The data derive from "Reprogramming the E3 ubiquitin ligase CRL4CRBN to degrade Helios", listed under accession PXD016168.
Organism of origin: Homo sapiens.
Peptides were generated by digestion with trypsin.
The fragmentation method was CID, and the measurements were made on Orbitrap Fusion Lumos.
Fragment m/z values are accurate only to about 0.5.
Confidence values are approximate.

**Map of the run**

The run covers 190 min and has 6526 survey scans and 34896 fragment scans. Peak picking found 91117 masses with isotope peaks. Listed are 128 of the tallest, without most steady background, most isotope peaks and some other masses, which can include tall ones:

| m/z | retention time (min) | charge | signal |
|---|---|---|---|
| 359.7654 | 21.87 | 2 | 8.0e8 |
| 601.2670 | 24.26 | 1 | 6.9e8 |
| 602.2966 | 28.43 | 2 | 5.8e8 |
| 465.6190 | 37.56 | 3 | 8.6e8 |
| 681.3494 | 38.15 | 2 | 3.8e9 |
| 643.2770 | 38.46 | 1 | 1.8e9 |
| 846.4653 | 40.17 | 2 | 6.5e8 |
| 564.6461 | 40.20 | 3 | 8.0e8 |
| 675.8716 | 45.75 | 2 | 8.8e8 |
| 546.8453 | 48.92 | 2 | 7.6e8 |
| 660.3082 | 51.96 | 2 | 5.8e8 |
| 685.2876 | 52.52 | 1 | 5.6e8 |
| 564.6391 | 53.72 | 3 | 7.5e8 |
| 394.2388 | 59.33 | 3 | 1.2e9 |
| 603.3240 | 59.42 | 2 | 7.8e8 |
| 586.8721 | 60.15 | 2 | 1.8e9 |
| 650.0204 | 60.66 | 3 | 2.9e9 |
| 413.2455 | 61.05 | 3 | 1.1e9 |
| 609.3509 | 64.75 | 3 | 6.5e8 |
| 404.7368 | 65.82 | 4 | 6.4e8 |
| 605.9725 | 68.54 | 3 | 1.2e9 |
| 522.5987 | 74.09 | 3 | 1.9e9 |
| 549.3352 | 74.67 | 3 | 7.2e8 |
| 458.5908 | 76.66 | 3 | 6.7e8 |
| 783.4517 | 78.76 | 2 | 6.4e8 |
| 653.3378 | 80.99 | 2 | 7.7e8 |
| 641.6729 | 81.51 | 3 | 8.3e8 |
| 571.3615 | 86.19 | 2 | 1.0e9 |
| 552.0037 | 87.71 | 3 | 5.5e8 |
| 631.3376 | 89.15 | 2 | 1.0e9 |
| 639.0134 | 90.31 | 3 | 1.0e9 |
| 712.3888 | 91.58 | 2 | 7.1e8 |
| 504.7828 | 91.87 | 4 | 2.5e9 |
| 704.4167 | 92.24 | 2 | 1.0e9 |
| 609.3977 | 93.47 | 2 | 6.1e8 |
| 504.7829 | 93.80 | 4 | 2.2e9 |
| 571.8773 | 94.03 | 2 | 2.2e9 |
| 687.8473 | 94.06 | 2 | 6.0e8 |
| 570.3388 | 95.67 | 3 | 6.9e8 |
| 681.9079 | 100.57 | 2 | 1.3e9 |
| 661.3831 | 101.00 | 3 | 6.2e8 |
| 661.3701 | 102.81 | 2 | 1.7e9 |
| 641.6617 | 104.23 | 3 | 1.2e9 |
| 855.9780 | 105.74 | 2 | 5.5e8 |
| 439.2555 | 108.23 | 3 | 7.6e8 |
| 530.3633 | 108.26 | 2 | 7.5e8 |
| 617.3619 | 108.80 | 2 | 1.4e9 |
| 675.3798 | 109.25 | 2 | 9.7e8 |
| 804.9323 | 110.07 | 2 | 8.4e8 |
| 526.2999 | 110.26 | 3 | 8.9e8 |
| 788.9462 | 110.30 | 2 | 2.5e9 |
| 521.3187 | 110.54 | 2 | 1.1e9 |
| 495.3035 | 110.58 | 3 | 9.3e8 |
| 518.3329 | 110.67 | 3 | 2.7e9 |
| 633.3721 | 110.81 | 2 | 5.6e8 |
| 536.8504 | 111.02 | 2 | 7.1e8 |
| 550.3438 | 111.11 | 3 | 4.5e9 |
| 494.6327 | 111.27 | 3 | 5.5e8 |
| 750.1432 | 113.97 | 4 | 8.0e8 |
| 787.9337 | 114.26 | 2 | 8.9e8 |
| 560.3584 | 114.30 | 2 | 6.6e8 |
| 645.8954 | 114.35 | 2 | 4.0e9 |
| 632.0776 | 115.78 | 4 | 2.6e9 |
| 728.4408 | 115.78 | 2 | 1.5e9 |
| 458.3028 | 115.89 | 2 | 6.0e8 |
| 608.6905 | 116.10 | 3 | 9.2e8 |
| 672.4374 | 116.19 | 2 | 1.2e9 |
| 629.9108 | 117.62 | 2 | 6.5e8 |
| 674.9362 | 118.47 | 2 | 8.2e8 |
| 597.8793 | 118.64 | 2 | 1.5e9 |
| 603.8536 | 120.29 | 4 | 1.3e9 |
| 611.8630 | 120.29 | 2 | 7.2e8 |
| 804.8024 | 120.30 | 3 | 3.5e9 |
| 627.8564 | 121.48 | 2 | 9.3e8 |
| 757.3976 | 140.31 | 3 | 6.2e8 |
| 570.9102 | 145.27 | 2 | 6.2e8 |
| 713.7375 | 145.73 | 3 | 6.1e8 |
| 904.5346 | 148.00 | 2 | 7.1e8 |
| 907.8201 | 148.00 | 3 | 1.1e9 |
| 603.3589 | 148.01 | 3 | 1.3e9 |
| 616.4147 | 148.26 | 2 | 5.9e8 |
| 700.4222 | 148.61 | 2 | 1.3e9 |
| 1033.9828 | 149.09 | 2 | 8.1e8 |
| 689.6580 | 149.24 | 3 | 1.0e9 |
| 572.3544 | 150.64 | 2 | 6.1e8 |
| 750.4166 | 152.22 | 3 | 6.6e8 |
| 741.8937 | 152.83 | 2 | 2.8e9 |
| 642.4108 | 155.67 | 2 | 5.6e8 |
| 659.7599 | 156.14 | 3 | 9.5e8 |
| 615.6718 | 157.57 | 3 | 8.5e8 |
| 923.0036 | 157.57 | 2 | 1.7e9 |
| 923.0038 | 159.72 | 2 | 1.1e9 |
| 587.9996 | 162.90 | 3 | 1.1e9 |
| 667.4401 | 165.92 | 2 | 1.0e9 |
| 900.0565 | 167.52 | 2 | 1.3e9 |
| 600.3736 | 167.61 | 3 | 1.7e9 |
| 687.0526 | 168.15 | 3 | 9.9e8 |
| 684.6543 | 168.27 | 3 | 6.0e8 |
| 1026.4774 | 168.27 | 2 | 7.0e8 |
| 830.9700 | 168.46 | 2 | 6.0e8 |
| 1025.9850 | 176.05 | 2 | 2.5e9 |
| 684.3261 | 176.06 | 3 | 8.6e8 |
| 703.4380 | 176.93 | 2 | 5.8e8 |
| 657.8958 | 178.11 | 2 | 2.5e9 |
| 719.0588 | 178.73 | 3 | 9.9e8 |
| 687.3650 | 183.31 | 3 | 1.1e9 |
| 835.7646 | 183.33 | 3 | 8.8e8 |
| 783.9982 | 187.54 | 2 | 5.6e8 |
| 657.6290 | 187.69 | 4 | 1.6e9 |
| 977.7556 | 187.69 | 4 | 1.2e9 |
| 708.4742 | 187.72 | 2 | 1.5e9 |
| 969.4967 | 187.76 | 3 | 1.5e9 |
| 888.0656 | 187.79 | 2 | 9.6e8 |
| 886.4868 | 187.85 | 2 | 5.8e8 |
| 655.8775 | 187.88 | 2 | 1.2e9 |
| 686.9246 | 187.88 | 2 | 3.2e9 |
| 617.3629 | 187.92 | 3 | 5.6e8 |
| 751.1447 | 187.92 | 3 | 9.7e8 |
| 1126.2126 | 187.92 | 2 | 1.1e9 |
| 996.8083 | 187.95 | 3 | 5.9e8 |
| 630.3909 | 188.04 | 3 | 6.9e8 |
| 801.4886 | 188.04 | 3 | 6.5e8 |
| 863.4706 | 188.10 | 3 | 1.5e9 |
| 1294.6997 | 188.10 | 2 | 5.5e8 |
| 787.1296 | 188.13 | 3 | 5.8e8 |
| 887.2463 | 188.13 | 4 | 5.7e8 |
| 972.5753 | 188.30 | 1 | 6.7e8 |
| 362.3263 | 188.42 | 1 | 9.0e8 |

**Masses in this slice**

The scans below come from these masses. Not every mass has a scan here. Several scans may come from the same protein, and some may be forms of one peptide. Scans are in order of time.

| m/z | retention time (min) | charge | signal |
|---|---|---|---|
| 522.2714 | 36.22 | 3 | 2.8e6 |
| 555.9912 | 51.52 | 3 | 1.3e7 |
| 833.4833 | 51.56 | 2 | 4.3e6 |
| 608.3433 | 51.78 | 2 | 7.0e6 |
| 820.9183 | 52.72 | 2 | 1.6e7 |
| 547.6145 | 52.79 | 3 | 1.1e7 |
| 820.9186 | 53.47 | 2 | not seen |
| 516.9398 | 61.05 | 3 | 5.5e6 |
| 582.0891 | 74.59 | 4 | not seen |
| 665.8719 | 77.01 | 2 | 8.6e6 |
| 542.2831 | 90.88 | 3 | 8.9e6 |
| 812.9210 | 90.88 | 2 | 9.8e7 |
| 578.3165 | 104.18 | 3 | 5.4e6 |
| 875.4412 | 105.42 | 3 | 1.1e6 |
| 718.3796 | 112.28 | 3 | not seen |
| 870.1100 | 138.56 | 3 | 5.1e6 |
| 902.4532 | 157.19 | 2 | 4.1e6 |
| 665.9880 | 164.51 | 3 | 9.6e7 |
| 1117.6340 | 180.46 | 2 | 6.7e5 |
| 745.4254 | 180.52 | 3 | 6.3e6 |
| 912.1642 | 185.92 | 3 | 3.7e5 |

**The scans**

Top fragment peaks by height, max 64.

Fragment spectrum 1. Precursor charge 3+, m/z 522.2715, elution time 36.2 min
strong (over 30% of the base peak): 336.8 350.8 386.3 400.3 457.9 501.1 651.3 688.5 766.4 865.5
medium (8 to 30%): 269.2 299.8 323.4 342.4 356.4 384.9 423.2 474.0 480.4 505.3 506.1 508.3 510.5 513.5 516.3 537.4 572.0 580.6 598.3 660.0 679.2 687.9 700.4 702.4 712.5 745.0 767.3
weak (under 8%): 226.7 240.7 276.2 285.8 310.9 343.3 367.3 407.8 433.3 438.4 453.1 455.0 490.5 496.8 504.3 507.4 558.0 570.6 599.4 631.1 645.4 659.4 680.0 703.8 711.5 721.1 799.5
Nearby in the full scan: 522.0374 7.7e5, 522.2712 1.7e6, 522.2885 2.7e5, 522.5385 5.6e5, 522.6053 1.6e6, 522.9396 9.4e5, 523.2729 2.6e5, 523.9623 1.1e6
First choice: [TMT6plex]-IHGYVDEVM[Oxidation]TR
Assignment confidence: 99%
Source protein: NAD-dependent protein deacylase sirtuin-6 (SIRT6, Q8N6T7)
Interpreted peaks: 457.9 = b6^2, 766.4 = y6, 350.8 = b4^2, 400.3 = b5^2, 651.3 = y5, 865.5 = y7, 700.4 = b4, 537.4 = b3, 480.4 = b2, 516.3 = p-H2O^3, 423.2 = y3, 269.2 = b3^2, 513.5 = b7-H2O^2, 572.0 = b8^2, 767.3 = y6+i, 505.3 = y4-NH3, 799.5 = b5, 240.7 = b2^2, 433.3 = y7^2, 645.4 = b9^2, 504.3 = y4-H2O, 276.2 = y2

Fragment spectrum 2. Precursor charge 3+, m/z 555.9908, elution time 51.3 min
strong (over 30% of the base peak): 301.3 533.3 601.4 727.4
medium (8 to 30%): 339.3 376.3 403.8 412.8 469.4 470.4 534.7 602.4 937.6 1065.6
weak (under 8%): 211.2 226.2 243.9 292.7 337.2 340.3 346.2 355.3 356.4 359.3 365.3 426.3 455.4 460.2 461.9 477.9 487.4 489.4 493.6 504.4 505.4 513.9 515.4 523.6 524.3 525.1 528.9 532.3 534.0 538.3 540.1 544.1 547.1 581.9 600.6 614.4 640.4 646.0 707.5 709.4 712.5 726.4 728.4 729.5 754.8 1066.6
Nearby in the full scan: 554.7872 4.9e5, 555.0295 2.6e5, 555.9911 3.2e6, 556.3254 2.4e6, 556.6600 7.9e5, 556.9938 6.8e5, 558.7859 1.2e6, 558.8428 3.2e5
First choice: [TMT6plex]-EPPSSPLQPQK[TMT6plex]
Assignment confidence: 99%
Source protein: La-related protein 4B (LARP4B, Q92615)
Interpreted peaks: 601.4 = y3, 301.3 = y3^2, 727.4 = b5, 533.3 = b8^2, 469.4 = b7^2, 1065.6 = b8, 376.3 = y1, 412.8 = b6^2, 403.8 = b6-H2O^2, 602.4 = y3+i, 937.6 = b7, 524.3 = b8-H2O^2, 365.3 = y4^2, 504.4 = y2, 729.5 = y4, 1066.6 = b8+i, 728.4 = b5+i, 359.3 = b1, 640.4 = b4, 709.4 = b5-H2O, 487.4 = y2-NH3, 505.4 = y2+i

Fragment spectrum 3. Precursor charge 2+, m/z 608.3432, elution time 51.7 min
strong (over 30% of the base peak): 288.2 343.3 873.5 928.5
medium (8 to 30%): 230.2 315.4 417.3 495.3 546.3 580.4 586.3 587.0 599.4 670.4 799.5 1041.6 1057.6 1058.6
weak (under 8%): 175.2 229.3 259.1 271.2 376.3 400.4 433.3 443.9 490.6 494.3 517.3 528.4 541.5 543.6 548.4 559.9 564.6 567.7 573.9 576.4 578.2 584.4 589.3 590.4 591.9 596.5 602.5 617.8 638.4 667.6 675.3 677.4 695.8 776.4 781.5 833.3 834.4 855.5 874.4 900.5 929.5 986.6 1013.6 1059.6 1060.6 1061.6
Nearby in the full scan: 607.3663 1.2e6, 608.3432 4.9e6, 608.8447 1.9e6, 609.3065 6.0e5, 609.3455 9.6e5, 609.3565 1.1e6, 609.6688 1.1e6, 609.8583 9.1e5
First choice: [TMT6plex]-LPTEEEIR
Assignment confidence: 99%
Source protein: Transcription initiation factor TFIID subunit 1 (TAF1, P21675) (or a close relative)
Interpreted peaks: 873.5 = y7, 928.5 = b6, 288.2 = y2, 343.3 = b1, 799.5 = b5, 670.4 = b4, 315.4 = a1, 546.3 = y4, 599.4 = p-H2O^2, 1041.6 = b7, 417.3 = y3, 900.5 = a6, 874.4 = y7+i, 271.2 = y2-NH3, 541.5 = b3, 855.5 = y7-H2O, 929.5 = b6+i, 175.2 = y1, 776.4 = y6, 781.5 = b5-H2O

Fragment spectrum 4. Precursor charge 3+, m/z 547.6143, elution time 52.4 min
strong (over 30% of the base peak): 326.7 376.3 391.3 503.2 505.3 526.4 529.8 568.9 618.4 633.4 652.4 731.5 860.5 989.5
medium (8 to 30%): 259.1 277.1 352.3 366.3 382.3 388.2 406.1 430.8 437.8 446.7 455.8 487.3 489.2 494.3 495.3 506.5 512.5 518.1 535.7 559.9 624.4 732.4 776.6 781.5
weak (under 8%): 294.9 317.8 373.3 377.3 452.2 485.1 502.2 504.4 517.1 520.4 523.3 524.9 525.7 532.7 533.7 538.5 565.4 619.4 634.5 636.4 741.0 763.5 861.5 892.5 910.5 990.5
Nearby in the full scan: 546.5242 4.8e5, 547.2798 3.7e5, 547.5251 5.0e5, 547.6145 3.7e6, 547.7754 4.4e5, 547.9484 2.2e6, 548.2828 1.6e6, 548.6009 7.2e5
First choice: [TMT6plex]-MQEIEEM[Oxidation]EK[TMT6plex]
Assignment confidence: 99%
Source protein: SRSF protein kinase 1 (SRPK1, Q96SB4)
Interpreted peaks: 376.3 = y1, 731.5 = b4, 505.3 = y2, 860.5 = b5, 633.4 = b8^2, 391.3 = y4^2, 568.9 = b7^2, 652.4 = y3, 326.7 = y3^2, 989.5 = b6, 618.4 = b3, 495.3 = b6^2, 382.3 = y4-H2O^2, 430.8 = b5^2, 446.7 = y5-H2O^2, 455.8 = y5^2, 366.3 = b4^2, 506.5 = y2+i, 781.5 = y4, 512.5 = y6^2, 559.9 = b7-H2O^2, 732.4 = b4+i, 624.4 = b8-H2O^2, 619.4 = b3+i, 861.5 = b5+i, 910.5 = y5, 763.5 = y4-H2O, 377.3 = y1+i, 990.5 = b6+i, 892.5 = y5-H2O

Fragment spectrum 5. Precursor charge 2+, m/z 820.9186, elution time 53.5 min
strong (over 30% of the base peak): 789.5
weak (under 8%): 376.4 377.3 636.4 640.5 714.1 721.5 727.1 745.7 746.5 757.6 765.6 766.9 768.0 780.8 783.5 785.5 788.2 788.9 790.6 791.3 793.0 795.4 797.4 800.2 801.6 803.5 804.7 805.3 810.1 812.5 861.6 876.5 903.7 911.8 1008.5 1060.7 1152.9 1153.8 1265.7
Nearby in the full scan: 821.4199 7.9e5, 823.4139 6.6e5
First choice: [TMT6plex]-M[Oxidation]QEIEEMEK[TMT6plex]
Assignment confidence: 90%
Source protein: SRSF protein kinase 1 (SRPK1, Q96SB4)
Interpreted peaks: 376.4 = y1

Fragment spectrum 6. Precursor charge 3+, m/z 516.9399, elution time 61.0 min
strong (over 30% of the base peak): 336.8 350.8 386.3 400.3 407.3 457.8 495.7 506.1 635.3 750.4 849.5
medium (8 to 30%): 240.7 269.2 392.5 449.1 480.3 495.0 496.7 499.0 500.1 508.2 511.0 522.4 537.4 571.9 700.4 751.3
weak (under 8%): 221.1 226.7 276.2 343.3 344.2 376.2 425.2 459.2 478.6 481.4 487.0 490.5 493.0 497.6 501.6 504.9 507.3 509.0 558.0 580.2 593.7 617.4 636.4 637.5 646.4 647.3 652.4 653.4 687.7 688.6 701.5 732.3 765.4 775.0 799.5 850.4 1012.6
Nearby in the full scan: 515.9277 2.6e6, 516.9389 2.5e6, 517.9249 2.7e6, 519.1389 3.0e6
Compared with scan 1, this peptide measures about 15.99 Da lighter. The peaks in common include scan 1's b3^2, b4, b4^2, b5, b5^2, b6^2, b8^2 and y2. Shifted by that mass, divided by the ion's charge: that scan's y3 to 407.3, y5 to 635.3, y6 to 750.4, y7 to 849.5, y7^2 to 425.2.
First choice: [TMT6plex]-IHGYVDEVMTR
Assignment confidence: 99%
Source protein: NAD-dependent protein deacylase sirtuin-6 (SIRT6, Q8N6T7)
Interpreted peaks: 750.4 = y6, 350.8 = b4^2, 457.8 = b6^2, 400.3 = b5^2, 849.5 = y7, 407.3 = y3, 635.3 = y5, 537.4 = b3, 700.4 = b4, 511.0 = p-H2O^3, 480.3 = b2, 571.9 = b8^2, 269.2 = b3^2, 522.4 = b7^2, 751.3 = y6+i, 240.7 = b2^2, 799.5 = b5, 276.2 = y2, 343.3 = b1, 850.4 = y7+i, 425.2 = y7^2, 636.4 = y5+i, 481.4 = b2+i, 701.5 = b4+i, 1012.6 = y8

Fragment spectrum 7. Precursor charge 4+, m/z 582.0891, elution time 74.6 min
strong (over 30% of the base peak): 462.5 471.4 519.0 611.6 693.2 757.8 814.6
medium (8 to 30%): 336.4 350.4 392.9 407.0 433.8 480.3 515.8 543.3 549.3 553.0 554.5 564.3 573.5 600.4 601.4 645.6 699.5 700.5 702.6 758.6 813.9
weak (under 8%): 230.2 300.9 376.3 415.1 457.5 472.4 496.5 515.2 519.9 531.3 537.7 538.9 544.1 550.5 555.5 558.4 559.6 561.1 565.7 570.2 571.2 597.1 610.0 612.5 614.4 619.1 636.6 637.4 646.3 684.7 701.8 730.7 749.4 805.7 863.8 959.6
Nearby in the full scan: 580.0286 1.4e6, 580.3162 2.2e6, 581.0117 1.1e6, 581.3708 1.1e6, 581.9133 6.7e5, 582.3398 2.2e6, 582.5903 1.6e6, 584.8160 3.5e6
First choice: LK[TMT6plex]EVLEYNAIGGK[TMT6plex]YNR
Assignment confidence: 99%
Source protein: Farnesyl pyrophosphate synthase (FDPS, P14324)
Interpreted peaks: 757.8 = y11^2, 693.2 = y10^2, 462.5 = y10^3 or y6^2, 611.6 = y9^2, 519.0 = y7^2, 471.4 = b2, 813.9 = y12^2, 543.3 = y12^3, 554.5 = y8^2, 600.4 = b3, 553.0 = b7^2, 350.4 = b4^2, 407.0 = b5^2, 699.5 = b4, 645.6 = b9^2, 433.8 = y5^2, 700.5 = b4+i, 472.4 = b2+i, 610.0 = b8^2

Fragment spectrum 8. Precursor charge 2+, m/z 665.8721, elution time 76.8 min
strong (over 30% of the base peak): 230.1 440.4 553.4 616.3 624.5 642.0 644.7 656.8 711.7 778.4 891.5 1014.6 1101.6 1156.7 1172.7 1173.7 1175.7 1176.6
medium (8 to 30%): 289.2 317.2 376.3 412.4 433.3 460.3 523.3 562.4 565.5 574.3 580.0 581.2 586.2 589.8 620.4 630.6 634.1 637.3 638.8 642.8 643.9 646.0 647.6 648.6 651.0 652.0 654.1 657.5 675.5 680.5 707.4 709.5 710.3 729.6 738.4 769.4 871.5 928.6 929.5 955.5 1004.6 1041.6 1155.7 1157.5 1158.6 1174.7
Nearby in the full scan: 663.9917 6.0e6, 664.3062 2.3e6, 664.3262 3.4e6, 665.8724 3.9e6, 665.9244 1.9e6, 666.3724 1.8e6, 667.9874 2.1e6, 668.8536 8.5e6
First choice: [TMT6plex]-PLLASC[Carbamidomethyl]GLDR
Assignment confidence: 99%
Source protein: WD repeat-containing protein 74 (WDR74, Q6RFH5)
Interpreted peaks: 1156.7 = b9, 656.8 = p-H2O^2, 778.4 = y7, 553.4 = b3, 624.5 = b4, 440.4 = b2, 891.5 = y8, 620.4 = y5, 707.4 = y6, 928.6 = b7, 1004.6 = y9, 1041.6 = b8, 412.4 = a2, 1157.5 = b9+i, 871.5 = b6, 460.3 = y4

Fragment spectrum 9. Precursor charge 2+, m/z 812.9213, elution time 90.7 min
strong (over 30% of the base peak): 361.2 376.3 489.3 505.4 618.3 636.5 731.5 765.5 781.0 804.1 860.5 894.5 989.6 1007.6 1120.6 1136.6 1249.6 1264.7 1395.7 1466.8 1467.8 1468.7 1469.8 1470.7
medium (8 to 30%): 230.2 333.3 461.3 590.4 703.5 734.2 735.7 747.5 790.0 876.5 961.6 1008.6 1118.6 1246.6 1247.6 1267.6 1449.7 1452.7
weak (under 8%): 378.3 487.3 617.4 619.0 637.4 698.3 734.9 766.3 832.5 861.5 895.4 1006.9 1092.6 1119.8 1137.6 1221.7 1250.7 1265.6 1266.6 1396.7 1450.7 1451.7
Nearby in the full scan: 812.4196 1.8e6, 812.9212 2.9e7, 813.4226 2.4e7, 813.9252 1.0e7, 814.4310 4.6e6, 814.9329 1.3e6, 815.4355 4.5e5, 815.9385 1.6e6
Compared with scan 4, this peptide measures about 15.99 Da lighter. Recurring here: that scan's b3, b4, b5, b6, y1 and y2. Shifted by that mass: scan 4's y3 to 636.5, y4 to 765.5, y5 to 894.5.
First choice: [TMT6plex]-MQEIEEMEK[TMT6plex]
Assignment confidence: 99%
Source protein: SRSF protein kinase 1 (SRPK1, Q96SB4)
Interpreted peaks: 618.3 = b3, 989.6 = b6, 1007.6 = y6, 1249.6 = b8, 894.5 = y5, 636.5 = y3, 860.5 = b5, 765.5 = y4, 731.5 = b4, 804.1 = p-H2O^2, 376.3 = y1, 1264.7 = y8, 1136.6 = y7, 1120.6 = b7, 489.3 = b2, 361.2 = b1, 505.4 = y2, 1247.6 = y8-NH3, 590.4 = a3, 333.3 = a1, 1118.6 = y7-H2O, 747.5 = y4-H2O, 876.5 = y5-H2O, 961.6 = a6, 703.5 = a4, 461.3 = a2, 1008.6 = y6+i, 1246.6 = y8-H2O, 832.5 = a5, 861.5 = b5+i, 895.4 = y5+i, 1221.7 = a8, 1250.7 = b8+i, 1092.6 = a7, 1265.6 = y8+i, 1137.6 = y7+i, 487.3 = y2-H2O, 1119.8 = y7-H2O+i, 637.4 = y3+i, 766.3 = y4+i

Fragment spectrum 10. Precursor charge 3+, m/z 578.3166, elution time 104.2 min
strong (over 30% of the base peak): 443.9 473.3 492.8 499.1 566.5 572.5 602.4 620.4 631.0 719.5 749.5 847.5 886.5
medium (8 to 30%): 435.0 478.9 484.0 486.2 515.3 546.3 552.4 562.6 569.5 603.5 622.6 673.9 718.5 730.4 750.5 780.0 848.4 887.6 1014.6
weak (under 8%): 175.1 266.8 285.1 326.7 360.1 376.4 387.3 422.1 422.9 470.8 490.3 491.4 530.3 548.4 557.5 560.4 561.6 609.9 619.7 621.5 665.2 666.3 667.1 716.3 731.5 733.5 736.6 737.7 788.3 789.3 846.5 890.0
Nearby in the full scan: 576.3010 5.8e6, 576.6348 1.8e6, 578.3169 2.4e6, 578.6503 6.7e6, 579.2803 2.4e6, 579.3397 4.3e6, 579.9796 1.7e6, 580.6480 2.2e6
First choice: [TMT6plex]-QDFVQHFSQIVR
Assignment confidence: 99%
Source protein: Farnesyl pyrophosphate synthase (FDPS, P14324)
Interpreted peaks: 749.5 = y6, 847.5 = b5, 492.8 = b6^2, 602.4 = y5, 631.0 = y10^2, 443.9 = y7^2, 473.3 = b2, 886.5 = y7, 719.5 = b4, 566.5 = b7^2, 620.4 = b3, 572.5 = p-H2O^3, 730.4 = b10^2, 780.0 = b11^2, 515.3 = y4, 673.9 = b9^2, 848.4 = b5+i, 484.0 = b6-H2O^2, 603.5 = y5+i, 750.5 = y6+i, 1014.6 = y8, 887.6 = y7+i, 609.9 = b8^2, 621.5 = b3+i, 387.3 = y3, 548.4 = y9-H2O^2, 175.1 = y1

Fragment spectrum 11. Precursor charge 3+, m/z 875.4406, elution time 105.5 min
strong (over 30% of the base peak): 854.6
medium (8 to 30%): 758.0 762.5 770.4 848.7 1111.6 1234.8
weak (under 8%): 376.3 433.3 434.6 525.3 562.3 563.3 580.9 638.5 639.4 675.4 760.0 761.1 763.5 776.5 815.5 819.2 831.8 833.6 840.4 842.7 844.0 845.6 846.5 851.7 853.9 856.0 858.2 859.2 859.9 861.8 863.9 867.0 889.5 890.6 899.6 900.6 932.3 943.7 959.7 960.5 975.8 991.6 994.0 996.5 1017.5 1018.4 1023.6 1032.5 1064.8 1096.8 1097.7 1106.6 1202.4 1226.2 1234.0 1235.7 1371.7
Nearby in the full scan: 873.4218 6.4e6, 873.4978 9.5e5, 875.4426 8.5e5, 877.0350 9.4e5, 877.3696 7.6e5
First choice: [TMT6plex]-C[Carbamidomethyl]IC[Carbamidomethyl]ILQSSC[Carbamidomethyl]INM[Oxidation]HSIEGK[TMT6plex]
Assignment confidence: 99%
Source protein: Anaphase-promoting complex subunit 1 (ANAPC1, Q9H1A4)
Interpreted peaks: 854.6 = b12-H2O^2, 762.5 = y5, 562.3 = y3, 675.4 = y4, 776.5 = b4, 433.3 = y2, 763.5 = y5+i, 899.6 = y6, 889.5 = b5, 1017.5 = b6, 376.3 = y1, 890.6 = b5+i, 563.3 = y3+i, 1018.4 = b6+i

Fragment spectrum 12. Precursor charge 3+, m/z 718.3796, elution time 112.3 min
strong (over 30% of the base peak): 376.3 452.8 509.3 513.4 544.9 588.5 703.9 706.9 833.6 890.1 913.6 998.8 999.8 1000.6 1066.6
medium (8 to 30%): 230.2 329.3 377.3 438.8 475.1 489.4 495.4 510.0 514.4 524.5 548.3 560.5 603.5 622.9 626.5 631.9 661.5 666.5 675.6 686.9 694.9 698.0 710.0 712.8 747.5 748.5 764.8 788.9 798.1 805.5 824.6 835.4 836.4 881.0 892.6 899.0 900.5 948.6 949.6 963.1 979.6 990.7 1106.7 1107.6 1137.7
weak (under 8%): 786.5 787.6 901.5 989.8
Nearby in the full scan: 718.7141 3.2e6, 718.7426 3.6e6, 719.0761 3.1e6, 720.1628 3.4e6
First choice: [TMT6plex]-FAGSENLSAFNC[Carbamidomethyl]LHK[TMT6plex]
Assignment confidence: 90%
Source protein: Anaphase-promoting complex subunit 1 (ANAPC1, Q9H1A4)
Interpreted peaks: 544.9 = b9-H2O^2, 509.3 = b8-H2O^2, 376.3 = y1, 513.4 = y2, 675.6 = b11-H2O^2, 495.4 = y2-H2O, 764.8 = b12^2, 835.4 = b6, 514.4 = y2+i, 900.5 = y5, 626.5 = y3, 1106.7 = b9, 524.5 = y6^2, 948.6 = b7, 475.1 = b7^2, 603.5 = y8^2, 901.5 = y5+i, 786.5 = y4

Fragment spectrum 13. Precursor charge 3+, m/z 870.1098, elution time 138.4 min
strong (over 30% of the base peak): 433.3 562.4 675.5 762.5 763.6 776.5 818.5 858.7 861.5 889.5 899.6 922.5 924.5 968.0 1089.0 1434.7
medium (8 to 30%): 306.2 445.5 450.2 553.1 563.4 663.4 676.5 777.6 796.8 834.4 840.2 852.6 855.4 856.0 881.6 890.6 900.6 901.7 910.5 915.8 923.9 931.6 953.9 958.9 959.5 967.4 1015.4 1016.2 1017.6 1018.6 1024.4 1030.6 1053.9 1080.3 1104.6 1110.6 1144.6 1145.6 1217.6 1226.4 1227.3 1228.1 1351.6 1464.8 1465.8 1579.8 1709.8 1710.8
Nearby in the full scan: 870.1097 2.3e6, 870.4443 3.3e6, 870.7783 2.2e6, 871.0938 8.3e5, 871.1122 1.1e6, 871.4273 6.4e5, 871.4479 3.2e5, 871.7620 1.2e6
Relative to scan 11, this peptide measures about 15.99 Da lighter. Recurring here: that scan's b4, b5, b6, y2, y3, y4, y5 and y6.
First choice: [TMT6plex]-C[Carbamidomethyl]IC[Carbamidomethyl]ILQSSC[Carbamidomethyl]INMHSIEGK[TMT6plex]
Assignment confidence: 99%
Source protein: Anaphase-promoting complex subunit 1 (ANAPC1, Q9H1A4)
Interpreted peaks: 762.5 = y5, 1089.0 = b16^2, 675.5 = y4, 562.4 = y3, 899.6 = y6, 763.6 = y5+i, 776.5 = b4, 433.3 = y2, 861.5 = a5, 889.5 = b5, 1017.6 = b6, 900.6 = y6+i, 1144.6 = y8, 777.6 = b4+i, 1018.6 = b6+i, 553.1 = b7^2, 890.6 = b5+i, 923.9 = b13^2, 1145.6 = y8+i, 796.8 = y12^2, 1053.9 = y16^2, 1024.4 = b15^2, 563.4 = y3+i, 663.4 = b3, 1709.8 = b12, 967.4 = b14^2, 855.4 = b12^2, 1104.6 = b7, 1465.8 = b10+i, 1464.8 = b10, 450.2 = y6^2, 1030.6 = y7, 445.5 = b5^2, 1351.6 = b9, 881.6 = y6-H2O

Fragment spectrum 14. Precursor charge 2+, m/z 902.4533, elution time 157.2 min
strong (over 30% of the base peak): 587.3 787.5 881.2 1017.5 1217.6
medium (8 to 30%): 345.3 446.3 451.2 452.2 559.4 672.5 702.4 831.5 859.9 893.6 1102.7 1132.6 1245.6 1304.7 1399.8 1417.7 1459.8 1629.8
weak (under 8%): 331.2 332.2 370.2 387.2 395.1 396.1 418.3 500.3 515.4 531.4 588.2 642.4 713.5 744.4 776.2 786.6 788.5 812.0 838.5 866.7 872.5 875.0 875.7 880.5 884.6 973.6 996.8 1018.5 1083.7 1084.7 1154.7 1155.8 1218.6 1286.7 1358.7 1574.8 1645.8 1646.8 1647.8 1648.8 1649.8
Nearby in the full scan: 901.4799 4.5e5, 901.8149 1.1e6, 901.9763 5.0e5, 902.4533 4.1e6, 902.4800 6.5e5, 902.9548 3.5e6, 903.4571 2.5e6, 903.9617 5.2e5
First choice: [TMT6plex]-DTILDWEDSLPDR
Assignment confidence: 99%
Source protein: NAD-dependent protein deacylase sirtuin-6 (SIRT6, Q8N6T7)
Interpreted peaks: 787.5 = b5, 1017.5 = y8, 1217.6 = b8, 587.3 = y5, 1629.8 = b12, 1245.6 = y10, 1132.6 = y9, 1459.8 = y12, 672.5 = b4, 702.4 = y6, 559.4 = b3, 1102.7 = b7, 893.6 = p-H2O^2, 1417.7 = b10, 1399.8 = b10-H2O, 345.3 = b1, 446.3 = b2, 831.5 = y7, 1304.7 = b9, 370.2 = y3-NH3, 1358.7 = y11, 973.6 = b6, 387.2 = y3, 1018.5 = y8+i, 531.4 = a3, 1286.7 = b9-H2O, 1218.6 = b8+i, 1084.7 = b7-H2O, 588.2 = y5+i, 418.3 = a2, 500.3 = y4, 788.5 = b5+i

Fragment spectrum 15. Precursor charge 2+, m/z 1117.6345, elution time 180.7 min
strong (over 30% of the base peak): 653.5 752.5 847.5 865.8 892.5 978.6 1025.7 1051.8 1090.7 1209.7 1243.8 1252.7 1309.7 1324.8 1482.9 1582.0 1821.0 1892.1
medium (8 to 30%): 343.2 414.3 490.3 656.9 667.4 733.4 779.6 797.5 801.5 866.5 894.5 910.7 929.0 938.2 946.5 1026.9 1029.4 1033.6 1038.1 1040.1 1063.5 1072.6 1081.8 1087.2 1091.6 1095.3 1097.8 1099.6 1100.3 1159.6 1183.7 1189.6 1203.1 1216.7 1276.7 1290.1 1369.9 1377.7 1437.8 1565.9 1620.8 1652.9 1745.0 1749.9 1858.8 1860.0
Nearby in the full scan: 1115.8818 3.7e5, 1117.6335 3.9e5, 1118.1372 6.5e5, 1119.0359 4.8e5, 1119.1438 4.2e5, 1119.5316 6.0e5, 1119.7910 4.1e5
First choice: [TMT6plex]-IAPASQIDSAWIVYNK[TMT6plex]
Assignment confidence: 99%
Source protein: Anaphase-promoting complex subunit 1 (ANAPC1, Q9H1A4)
Interpreted peaks: 1821.0 = y14, 1209.7 = y8, 1025.7 = b8, 653.5 = y3, 865.8 = y5, 1582.0 = b13, 752.5 = y4, 1482.9 = b12, 1892.1 = y15, 1051.8 = y6, 1324.8 = y9, 414.3 = b2, 910.7 = b7, 1183.7 = b10, 1369.9 = b11, 797.5 = b6, 1437.8 = y10, 946.5 = y15^2, 343.2 = b1, 1652.9 = y12, 490.3 = y2, 1745.0 = b14, 779.6 = b6-H2O, 1565.9 = y11

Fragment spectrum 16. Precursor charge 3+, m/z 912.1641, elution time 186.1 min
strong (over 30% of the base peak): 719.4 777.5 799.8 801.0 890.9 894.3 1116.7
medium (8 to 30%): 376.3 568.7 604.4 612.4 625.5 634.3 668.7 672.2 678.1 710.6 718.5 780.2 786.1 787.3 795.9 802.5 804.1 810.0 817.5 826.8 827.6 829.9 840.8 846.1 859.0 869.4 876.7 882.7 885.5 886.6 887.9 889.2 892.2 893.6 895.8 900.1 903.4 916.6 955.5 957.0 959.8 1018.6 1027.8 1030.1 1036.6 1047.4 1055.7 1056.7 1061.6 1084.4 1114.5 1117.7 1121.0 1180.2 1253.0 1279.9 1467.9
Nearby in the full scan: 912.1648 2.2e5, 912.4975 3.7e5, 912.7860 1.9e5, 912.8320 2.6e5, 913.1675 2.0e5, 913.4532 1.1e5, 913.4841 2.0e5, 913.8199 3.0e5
First choice: [TMT6plex]-EMDIVVHTLSTYPELNSSIK[TMT6plex]
Assignment confidence: 99%
Source protein: Vacuolar protein sorting-associated protein 26B (VPS26B, Q4G0F5)
Interpreted peaks: 1116.7 = y8, 801.0 = b12-H2O^2, 719.4 = b11-H2O^2, 777.5 = y5, 810.0 = b12^2, 817.5 = b5, 376.3 = y1, 1117.7 = y8+i, 1467.9 = y11, 718.5 = b4, 1027.8 = b16-H2O^2, 1036.6 = b16^2, 1279.9 = y9, 959.8 = y15^2, 678.1 = b10^2, 916.6 = b6

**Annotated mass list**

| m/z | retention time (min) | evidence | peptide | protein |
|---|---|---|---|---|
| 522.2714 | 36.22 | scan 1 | [TMT6plex]-IHGYVDEVM[Oxidation]TR | SIRT6 |
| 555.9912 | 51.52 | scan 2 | [TMT6plex]-EPPSSPLQPQK[TMT6plex] | LARP4B |
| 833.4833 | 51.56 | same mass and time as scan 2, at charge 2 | [TMT6plex]-EPPSSPLQPQK[TMT6plex] | LARP4B |
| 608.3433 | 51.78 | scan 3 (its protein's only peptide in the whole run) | [TMT6plex]-LPTEEEIR | TAF1 (or a close relative) (rests on one peptide) |
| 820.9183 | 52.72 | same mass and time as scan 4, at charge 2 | [TMT6plex]-MQEIEEM[Oxidation]EK[TMT6plex] | SRPK1 |
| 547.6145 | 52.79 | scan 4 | [TMT6plex]-MQEIEEM[Oxidation]EK[TMT6plex] | SRPK1 |
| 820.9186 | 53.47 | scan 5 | [TMT6plex]-M[Oxidation]QEIEEMEK[TMT6plex] | SRPK1 |
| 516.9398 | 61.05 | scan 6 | [TMT6plex]-IHGYVDEVMTR | SIRT6 |
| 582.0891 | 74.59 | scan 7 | LK[TMT6plex]EVLEYNAIGGK[TMT6plex]YNR | FDPS |
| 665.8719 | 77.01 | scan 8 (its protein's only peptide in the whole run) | [TMT6plex]-PLLASC[Carbamidomethyl]GLDR | WDR74 (rests on one peptide) |
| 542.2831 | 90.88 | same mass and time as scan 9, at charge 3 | [TMT6plex]-MQEIEEMEK[TMT6plex] | SRPK1 |
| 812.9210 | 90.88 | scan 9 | [TMT6plex]-MQEIEEMEK[TMT6plex] | SRPK1 |
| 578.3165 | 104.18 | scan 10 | [TMT6plex]-QDFVQHFSQIVR | FDPS |
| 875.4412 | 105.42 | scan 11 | [TMT6plex]-C[Carbamidomethyl]IC[Carbamidomethyl]ILQSSC[Carbamidomethyl]INM[Oxidation]HSIEGK[TMT6plex] | ANAPC1 |
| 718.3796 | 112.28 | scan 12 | [TMT6plex]-FAGSENLSAFNC[Carbamidomethyl]LHK[TMT6plex] | ANAPC1 |
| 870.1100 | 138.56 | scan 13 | [TMT6plex]-C[Carbamidomethyl]IC[Carbamidomethyl]ILQSSC[Carbamidomethyl]INMHSIEGK[TMT6plex] | ANAPC1 |
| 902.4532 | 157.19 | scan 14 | [TMT6plex]-DTILDWEDSLPDR | SIRT6 |
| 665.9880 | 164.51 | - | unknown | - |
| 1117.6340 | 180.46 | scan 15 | [TMT6plex]-IAPASQIDSAWIVYNK[TMT6plex] | ANAPC1 |
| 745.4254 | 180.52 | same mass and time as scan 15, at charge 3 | [TMT6plex]-IAPASQIDSAWIVYNK[TMT6plex] | ANAPC1 |
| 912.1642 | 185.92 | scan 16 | [TMT6plex]-EMDIVVHTLSTYPELNSSIK[TMT6plex] | VPS26B |

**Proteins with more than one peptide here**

- Scans 1, 6 and 14: 2 peptides of NAD-dependent protein deacylase sirtuin-6 (SIRT6, Q8N6T7). These scans cover residues 183-195 and 254-264 of its 355 residues.
- Scans 7 and 10: 2 peptides of Farnesyl pyrophosphate synthase (FDPS, P14324). These scans cover residues 81-92 and 111-126 of its 419 residues.
- Scans 11, 12, 13 and 15: 3 peptides of Anaphase-promoting complex subunit 1 (ANAPC1, Q9H1A4). These scans cover residues 150-167, 1147-1162 and 1476-1490 of its 1944 residues.